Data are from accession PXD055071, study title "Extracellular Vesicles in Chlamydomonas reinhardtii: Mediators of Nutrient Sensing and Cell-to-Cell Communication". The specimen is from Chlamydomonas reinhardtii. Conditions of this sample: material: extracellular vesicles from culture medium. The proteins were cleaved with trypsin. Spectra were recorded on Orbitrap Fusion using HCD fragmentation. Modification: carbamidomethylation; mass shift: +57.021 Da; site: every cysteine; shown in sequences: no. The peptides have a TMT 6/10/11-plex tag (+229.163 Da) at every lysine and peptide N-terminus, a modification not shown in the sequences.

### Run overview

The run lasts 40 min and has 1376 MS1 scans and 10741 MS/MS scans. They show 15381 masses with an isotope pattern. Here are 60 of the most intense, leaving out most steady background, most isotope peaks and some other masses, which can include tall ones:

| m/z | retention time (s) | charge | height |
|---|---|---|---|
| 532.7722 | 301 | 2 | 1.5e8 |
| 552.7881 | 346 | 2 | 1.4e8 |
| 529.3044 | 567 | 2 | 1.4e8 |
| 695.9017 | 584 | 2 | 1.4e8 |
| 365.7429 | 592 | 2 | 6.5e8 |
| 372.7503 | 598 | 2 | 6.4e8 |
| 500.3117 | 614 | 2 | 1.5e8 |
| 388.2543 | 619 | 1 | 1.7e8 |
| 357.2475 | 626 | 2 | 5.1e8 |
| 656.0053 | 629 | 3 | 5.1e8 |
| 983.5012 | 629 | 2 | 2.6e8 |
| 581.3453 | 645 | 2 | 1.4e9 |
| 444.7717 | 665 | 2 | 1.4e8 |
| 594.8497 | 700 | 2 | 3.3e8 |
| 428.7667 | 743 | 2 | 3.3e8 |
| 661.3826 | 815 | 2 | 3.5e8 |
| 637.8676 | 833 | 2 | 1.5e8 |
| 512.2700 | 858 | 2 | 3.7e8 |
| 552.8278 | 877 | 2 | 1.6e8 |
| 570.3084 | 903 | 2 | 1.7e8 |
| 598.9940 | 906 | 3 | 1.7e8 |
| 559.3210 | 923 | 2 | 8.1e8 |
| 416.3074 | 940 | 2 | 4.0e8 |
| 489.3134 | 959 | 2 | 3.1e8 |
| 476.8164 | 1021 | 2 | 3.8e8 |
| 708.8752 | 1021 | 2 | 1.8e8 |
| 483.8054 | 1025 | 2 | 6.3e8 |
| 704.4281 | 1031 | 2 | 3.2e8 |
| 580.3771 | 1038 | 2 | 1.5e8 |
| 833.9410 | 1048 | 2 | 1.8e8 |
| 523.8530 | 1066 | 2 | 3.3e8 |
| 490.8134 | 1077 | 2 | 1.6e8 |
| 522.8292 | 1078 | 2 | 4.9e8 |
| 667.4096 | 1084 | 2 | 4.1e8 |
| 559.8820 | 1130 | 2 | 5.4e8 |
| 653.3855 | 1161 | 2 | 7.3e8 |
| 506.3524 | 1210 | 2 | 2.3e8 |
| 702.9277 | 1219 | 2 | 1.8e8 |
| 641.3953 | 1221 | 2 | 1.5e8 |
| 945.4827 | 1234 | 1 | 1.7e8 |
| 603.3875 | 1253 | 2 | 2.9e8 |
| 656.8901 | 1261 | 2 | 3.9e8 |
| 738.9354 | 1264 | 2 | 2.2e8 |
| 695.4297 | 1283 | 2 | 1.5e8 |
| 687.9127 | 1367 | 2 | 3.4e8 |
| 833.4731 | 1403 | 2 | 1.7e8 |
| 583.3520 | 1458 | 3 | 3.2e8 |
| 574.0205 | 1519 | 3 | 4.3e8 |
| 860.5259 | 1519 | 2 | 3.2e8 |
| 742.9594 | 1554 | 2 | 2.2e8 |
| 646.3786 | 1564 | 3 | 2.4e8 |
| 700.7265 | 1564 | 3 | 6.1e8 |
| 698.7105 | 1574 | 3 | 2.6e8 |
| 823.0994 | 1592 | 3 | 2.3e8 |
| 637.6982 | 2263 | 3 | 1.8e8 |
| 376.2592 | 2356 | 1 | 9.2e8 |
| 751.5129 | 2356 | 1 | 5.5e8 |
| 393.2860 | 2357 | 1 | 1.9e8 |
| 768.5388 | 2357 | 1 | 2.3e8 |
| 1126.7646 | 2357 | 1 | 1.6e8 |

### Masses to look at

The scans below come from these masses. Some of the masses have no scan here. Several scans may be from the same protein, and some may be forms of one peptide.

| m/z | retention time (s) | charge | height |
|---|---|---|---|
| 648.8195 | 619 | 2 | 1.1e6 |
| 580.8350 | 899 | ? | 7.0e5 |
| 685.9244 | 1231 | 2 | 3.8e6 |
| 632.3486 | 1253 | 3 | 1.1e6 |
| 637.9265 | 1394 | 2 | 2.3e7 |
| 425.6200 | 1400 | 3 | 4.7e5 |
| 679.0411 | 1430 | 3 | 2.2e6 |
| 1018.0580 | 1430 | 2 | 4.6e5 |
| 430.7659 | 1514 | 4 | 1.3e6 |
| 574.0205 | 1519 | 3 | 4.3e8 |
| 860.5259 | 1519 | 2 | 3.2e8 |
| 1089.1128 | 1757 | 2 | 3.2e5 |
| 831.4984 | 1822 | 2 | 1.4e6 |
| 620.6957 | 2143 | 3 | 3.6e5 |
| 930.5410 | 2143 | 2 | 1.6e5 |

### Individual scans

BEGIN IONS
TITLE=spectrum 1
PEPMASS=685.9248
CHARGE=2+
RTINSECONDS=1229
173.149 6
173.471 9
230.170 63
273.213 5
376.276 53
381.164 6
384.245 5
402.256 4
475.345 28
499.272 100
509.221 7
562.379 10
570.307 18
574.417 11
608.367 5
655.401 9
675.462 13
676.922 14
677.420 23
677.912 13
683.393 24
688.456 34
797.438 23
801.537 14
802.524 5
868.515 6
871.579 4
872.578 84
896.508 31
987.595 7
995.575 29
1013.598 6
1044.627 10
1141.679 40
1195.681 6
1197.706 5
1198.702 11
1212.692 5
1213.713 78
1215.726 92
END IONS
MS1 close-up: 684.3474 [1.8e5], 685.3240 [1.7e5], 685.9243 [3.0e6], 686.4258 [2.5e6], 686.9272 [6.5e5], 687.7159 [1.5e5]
Sequences that fit:
* PGDAINVVK | 99%
From: Uncharacterized protein (CHLRE_09g392867v5, A0A2K3DCH9)
Peak assignments:
ion	m/z
tag ion	230.170
y1	376.276
b2	384.245
y2	475.345
b3	499.272
b4	570.307
y3	574.417
a5	655.401
precursor-H2O²⁺	676.922
b5	683.393
y4	688.456
b6	797.438
y5	801.537
a7	868.515
y6	872.578
b7	896.508
b8	995.575
y8	1044.627

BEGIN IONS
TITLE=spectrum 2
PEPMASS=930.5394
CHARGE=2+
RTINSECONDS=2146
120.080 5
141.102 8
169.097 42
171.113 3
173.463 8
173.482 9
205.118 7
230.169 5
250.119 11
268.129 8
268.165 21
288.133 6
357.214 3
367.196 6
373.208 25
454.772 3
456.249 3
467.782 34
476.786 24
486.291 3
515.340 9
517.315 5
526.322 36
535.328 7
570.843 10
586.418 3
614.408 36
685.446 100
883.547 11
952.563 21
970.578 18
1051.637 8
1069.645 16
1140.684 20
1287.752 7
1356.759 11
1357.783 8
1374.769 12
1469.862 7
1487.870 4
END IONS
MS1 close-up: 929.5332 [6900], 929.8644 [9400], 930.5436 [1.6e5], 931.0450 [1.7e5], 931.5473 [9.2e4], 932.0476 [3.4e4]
Sequences that fit:
* ATLVAPTSVAFSLPAVS | 99%
From: Uncharacterized protein (CHLRE_09g392867v5, A0A2K3DCH9)
Peak assignments:
ion	m/z
imm(F)	120.080
internal AP-CO	141.102
internal AP	169.097
internal VA	171.113
y2	205.118
tag ion	230.169
internal VAP	268.165
y4	373.208
internal PTSVA	456.249
y5	486.291
b3	515.340
b4	614.408
b5	685.446
b7	883.547
b8-H2O	952.563
b8	970.578
b9-H2O	1051.637
b9	1069.645
b10	1140.684
b11	1287.752
b13-H2O	1469.862
b13	1487.870

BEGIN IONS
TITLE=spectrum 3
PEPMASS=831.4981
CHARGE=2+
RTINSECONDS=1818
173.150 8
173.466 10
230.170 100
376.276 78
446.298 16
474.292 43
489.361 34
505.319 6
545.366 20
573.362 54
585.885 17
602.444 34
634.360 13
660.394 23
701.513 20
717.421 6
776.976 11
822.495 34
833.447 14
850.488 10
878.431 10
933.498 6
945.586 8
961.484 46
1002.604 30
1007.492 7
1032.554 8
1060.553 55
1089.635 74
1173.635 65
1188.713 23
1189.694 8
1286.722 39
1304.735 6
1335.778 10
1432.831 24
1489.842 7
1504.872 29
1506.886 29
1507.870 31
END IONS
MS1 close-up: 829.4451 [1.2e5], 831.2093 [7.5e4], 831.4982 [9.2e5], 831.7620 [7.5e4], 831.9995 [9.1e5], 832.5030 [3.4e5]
Sequences that fit:
* PFVSGDEVLIK | 99%
From: Uncharacterized protein (CHLRE_09g392867v5, A0A2K3DCH9)
Peak assignments:
ion	m/z
tag ion	230.170
y1	376.276
a2	446.298
b2	474.292
y2	489.361
a3	545.366
b3	573.362
y3	602.444
b4	660.394
y4	701.513
b5	717.421
precursor-H2O²⁺	822.495
y6	945.586
b7	961.484
y7	1002.604
a8	1032.554
b8	1060.553
y8	1089.635
b9	1173.635
y9	1188.713
b10	1286.722
y10	1335.778

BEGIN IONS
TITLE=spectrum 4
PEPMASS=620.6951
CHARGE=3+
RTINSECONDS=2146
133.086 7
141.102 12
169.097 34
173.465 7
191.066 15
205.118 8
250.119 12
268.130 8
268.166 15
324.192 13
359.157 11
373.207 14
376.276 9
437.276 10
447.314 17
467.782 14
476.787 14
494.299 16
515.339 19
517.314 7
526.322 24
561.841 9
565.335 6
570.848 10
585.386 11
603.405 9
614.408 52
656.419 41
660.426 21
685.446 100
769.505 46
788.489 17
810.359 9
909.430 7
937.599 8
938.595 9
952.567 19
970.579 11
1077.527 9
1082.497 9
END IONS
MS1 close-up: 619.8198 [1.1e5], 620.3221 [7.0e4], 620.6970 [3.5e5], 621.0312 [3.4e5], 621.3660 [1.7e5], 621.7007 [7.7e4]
The same neutral mass as scan 2, in a different charge state and at about the same time. The peaks in common include that scan's b3, b4, b5, b8, y2 and y4.
Sequences that fit:
* ATLVAPTSVAFSLPAVS | 90%
From: Uncharacterized protein (CHLRE_09g392867v5, A0A2K3DCH9)
Peak assignments:
ion	m/z
y2	205.118
internal VAP	268.166
y4	373.207
b3	515.339
b4	614.408
b5	685.446
b8-H2O	952.567
b8	970.579

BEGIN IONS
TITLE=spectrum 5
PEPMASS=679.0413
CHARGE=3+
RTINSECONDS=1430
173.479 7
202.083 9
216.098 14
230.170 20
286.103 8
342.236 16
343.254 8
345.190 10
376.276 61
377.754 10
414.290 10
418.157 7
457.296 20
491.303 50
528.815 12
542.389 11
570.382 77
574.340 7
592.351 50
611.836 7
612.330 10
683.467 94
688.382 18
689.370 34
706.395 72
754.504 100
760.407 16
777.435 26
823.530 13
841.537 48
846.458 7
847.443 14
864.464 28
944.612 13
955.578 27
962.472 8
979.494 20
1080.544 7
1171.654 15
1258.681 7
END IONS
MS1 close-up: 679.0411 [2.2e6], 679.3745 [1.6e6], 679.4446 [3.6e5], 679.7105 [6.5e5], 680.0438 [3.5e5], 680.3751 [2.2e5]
Sequences that fit:
* INILASNTDSANTDK | 99%
From: Uncharacterized protein (CHLRE_09g392867v5, A0A2K3DCH9)
Peak assignments:
ion	m/z
internal SN	202.083
internal NT	216.098
tag ion	230.170
b1	343.254
y4-NH3²⁺	345.190
y1	376.276
internal SNTD	418.157
b2	457.296
y2	491.303
a3	542.389
b3	570.382
y3-H2O	574.340
y3	592.351
b4	683.467
y4-H2O	688.382
y4-NH3	689.370
y4	706.395
b5	754.504
y5-NH3	760.407
y5	777.435
b6-H2O	823.530
b6	841.537
y6-H2O	846.458
y6-NH3	847.443
y6	864.464
b7	955.578
y7-NH3	962.472
y7	979.494
y8	1080.544
b9	1171.654
b10	1258.681

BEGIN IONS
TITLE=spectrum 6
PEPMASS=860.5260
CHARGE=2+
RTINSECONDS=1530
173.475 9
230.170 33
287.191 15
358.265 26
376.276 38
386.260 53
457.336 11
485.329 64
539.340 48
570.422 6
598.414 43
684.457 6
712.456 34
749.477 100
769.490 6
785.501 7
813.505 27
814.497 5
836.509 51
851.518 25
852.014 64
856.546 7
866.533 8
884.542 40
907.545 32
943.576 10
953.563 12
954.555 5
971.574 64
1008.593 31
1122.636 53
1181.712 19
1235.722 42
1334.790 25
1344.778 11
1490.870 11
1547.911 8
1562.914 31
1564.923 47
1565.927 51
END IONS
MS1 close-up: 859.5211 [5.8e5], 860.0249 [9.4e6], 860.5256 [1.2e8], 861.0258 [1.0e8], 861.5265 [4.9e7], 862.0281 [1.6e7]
Sequences that fit:
* GVVLNTASPIYK | 99%
From: Uncharacterized protein (CHLRE_09g392867v5, A0A2K3DCH9)
Peak assignments:
ion	m/z
tag ion	230.170
b1	287.191
a2	358.265
y1	376.276
b2	386.260
a3	457.336
b3	485.329
y2	539.340
a4	570.422
b4	598.414
a5	684.457
b5	712.456
y4	749.477
b6	813.505
y5	836.509
precursor-H2O²⁺	851.518
precursor-NH3²⁺	852.014
a7	856.546
b7-H2O	866.533
b7	884.542
y6	907.545
a8	943.576
b8-H2O	953.563
b8-NH3	954.555
b8	971.574
y7	1008.593
y8	1122.636
b10	1181.712
y9	1235.722
y10	1334.790
b11	1344.778

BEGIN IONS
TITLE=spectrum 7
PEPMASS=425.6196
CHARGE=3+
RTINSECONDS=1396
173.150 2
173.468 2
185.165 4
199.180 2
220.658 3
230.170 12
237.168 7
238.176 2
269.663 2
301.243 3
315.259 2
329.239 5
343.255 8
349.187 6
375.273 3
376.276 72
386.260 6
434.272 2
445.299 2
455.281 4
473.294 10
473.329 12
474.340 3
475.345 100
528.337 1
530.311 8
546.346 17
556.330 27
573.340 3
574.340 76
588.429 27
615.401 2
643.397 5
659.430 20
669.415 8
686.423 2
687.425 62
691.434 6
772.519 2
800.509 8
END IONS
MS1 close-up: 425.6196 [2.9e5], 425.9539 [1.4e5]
Sequences that fit:
* VGSTLIVK | 99%
From: Uncharacterized protein (CHLRE_09g392867v5, A0A2K3DCH9)
Peak assignments:
ion	m/z
tag ion	230.170
y2²⁺	238.176
a1	301.243
b1	329.239
y1	376.276
b2	386.260
y6²⁺	445.299
b3-H2O	455.281
b3	473.294
y2	475.345
a4	546.346
b4-H2O	556.330
b4	574.340
y3	588.429
a5	659.430
b5-H2O	669.415
b5	687.425
a6	772.519
b6	800.509

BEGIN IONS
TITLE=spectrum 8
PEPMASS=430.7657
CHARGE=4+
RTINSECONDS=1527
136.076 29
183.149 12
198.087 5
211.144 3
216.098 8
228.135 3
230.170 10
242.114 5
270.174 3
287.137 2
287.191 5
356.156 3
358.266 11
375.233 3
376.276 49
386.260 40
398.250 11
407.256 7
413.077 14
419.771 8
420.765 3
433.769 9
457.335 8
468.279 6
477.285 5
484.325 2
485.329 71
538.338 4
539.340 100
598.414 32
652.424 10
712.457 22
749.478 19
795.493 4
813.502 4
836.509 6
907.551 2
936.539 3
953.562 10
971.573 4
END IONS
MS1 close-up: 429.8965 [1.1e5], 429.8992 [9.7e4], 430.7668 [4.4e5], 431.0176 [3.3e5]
Same neutral mass as scan 6, at another charge and at about the same time. Shared peaks include scan 6's b5, b6, b8, y1, y2, y4, y5 and y6.
Sequences that fit:
* GVVLNTASPIYK | 99%
From: Uncharacterized protein (CHLRE_09g392867v5, A0A2K3DCH9)
Peak assignments:
ion	m/z
imm(Y)	136.076
internal PI-CO	183.149
internal NT-H2O	198.087
internal PI	211.144
internal NT	216.098
internal LN	228.135
tag ion	230.170
y2²⁺	270.174
internal NTA	287.137
b1	287.191
a2	358.266
y1	376.276
b2	386.260
a3	457.335
b3	485.329
y2	539.340
b4	598.414
y3	652.424
b5	712.457
y4	749.478
b6-H2O	795.493
b6	813.502
y5	836.509
y6	907.551
b8-H2O	953.562
b8	971.573

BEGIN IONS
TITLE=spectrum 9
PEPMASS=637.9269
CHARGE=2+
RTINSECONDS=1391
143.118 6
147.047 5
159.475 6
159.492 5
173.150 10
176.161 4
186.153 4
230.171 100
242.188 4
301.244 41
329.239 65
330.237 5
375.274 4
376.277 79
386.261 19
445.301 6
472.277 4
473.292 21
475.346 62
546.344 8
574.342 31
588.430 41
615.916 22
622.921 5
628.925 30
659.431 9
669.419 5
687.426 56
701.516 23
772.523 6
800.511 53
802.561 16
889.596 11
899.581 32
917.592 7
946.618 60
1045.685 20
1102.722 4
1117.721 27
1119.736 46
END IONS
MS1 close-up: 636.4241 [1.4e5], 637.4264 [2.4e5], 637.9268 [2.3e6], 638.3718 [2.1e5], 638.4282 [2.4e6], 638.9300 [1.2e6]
The same neutral mass as scan 7, at another charge and at about the same time. Recurring here: scan 7's b3, b4, b5, b6, y1, y2, y3 and y6²⁺.
Sequences that fit:
* VGSTLIVK | 99%
From: Uncharacterized protein (CHLRE_09g392867v5, A0A2K3DCH9)
Peak assignments:
ion	m/z
tag ion	230.171
a1	301.244
b1	329.239
y1	376.277
b2	386.261
y6²⁺	445.301
b3	473.292
y2	475.346
a4	546.344
b4	574.342
y3	588.430
precursor-H2O²⁺	628.925
a5	659.431
b5-H2O	669.419
b5	687.426
y4	701.516
b6	800.511
y5	802.561
y6	889.596
b7	899.581
y7	946.618

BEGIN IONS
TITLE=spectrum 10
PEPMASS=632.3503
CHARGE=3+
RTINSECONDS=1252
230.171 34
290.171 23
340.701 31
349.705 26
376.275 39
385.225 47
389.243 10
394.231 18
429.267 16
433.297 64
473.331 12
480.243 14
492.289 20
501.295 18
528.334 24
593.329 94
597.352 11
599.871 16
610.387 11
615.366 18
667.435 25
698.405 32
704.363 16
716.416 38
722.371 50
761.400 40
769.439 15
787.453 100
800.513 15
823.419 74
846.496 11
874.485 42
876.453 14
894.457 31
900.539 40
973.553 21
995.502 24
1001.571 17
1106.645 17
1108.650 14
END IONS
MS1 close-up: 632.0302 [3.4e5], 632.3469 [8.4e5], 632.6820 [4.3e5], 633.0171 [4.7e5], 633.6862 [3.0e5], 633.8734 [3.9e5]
Sequences that fit:
* GAAVSTALTATECGK | 99%
From: Uncharacterized protein (CHLRE_09g392867v5, A0A2K3DCH9)
Peak assignments:
ion	m/z
tag ion	230.171
y1	376.275
b3	429.267
y2	433.297
b4	528.334
y3	593.329
b5-H2O	597.352
b5	615.366
b6-H2O	698.405
y4-H2O	704.363
b6	716.416
y4	722.371
b7-H2O	769.439
b7	787.453
y5	823.419
y6-H2O	876.453
y6	894.457
b8	900.539
y7	995.502

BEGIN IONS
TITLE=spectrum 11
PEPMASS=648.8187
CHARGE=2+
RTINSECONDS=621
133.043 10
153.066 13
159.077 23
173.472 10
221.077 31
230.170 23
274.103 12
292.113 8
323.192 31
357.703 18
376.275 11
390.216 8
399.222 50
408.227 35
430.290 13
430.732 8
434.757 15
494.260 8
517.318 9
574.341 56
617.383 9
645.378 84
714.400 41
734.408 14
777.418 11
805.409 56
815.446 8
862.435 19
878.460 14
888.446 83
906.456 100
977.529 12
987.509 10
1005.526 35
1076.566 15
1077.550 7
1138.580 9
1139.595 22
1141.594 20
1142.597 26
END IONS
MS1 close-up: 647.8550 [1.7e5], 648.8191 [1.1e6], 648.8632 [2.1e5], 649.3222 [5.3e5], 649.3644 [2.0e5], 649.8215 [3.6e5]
Sequences that fit:
* TVSGACTVASD | 99%
From: Uncharacterized protein (CHLRE_09g392867v5, A0A2K3DCH9)
Peak assignments:
ion	m/z
imm(C(cam))	133.043
internal AS	159.077
y2	221.077
tag ion	230.170
y3-H2O	274.103
y3	292.113
b2	430.290
b3	517.318
b4	574.341
a5	617.383
b5	645.378
a6	777.418
b6	805.409
a7	878.460
b7-H2O	888.446
b7	906.456
a8	977.529
b8-H2O	987.509
b8	1005.526
b9	1076.566

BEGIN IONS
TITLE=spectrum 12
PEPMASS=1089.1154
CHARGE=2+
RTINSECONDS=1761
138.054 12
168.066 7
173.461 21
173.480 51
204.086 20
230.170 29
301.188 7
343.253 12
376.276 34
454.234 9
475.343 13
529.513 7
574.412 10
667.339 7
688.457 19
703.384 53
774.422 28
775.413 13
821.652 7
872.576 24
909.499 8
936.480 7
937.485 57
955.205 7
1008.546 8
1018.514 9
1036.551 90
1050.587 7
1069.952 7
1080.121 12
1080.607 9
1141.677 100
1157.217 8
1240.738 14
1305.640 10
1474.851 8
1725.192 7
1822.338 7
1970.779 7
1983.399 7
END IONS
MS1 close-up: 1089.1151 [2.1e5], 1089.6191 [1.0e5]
Relative to scan 1, the neutral mass is about 806.38 Da heavier. Shared peaks include that scan's y1, y2, y3, y4 and y6. Shifted by that mass: scan 1's b3 to 1305.640 (b11 here).
Sequences that fit:
* LSSADAYVPGDAINVVK | 99%
From: Uncharacterized protein (CHLRE_09g392867v5, A0A2K3DCH9)
Peak assignments:
ion	m/z
tag ion	230.170
b1	343.253
y1	376.276
y2	475.343
y3	574.412
y4	688.457
b5	703.384
b6	774.422
y6	872.576
b7	937.485
b8	1036.551
precursor-H2O²⁺	1080.121
precursor-NH3²⁺	1080.607
y9	1141.677
y10	1240.738
b11	1305.640
y12	1474.851

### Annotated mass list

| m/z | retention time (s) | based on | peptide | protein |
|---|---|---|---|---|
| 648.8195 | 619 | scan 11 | TVSGACTVASD | Uncharacterized protein (A0A2K3DCH9) |
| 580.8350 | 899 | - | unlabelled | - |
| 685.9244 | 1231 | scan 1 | PGDAINVVK | Uncharacterized protein (A0A2K3DCH9) |
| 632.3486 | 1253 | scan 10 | GAAVSTALTATECGK | Uncharacterized protein (A0A2K3DCH9) |
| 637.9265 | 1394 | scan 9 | VGSTLIVK | Uncharacterized protein (A0A2K3DCH9) |
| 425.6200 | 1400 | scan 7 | VGSTLIVK | Uncharacterized protein (A0A2K3DCH9) |
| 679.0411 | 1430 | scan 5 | INILASNTDSANTDK | Uncharacterized protein (A0A2K3DCH9) |
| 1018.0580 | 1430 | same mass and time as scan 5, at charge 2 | INILASNTDSANTDK | Uncharacterized protein (A0A2K3DCH9) |
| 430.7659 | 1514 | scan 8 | GVVLNTASPIYK | Uncharacterized protein (A0A2K3DCH9) |
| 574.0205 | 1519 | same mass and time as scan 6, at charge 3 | GVVLNTASPIYK | Uncharacterized protein (A0A2K3DCH9) |
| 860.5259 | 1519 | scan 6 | GVVLNTASPIYK | Uncharacterized protein (A0A2K3DCH9) |
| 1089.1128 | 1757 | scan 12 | LSSADAYVPGDAINVVK | Uncharacterized protein (A0A2K3DCH9) |
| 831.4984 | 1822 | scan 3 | PFVSGDEVLIK | Uncharacterized protein (A0A2K3DCH9) |
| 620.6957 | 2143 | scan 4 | ATLVAPTSVAFSLPAVS | Uncharacterized protein (A0A2K3DCH9) |
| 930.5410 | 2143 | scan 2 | ATLVAPTSVAFSLPAVS | Uncharacterized protein (A0A2K3DCH9) |

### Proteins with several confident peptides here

- Scans 1, 2, 3, 4, 5, 6, 7, 8, 9, 10, 11 and 12: 9 peptides of Uncharacterized protein (CHLRE_09g392867v5, A0A2K3DCH9). These scans cover residues 3196-3203, 3233-3247, 3292-3306, 3377-3387, 3402-3412, 3503-3519, 3552-3568 and 3608-3619 of its 4389 residues.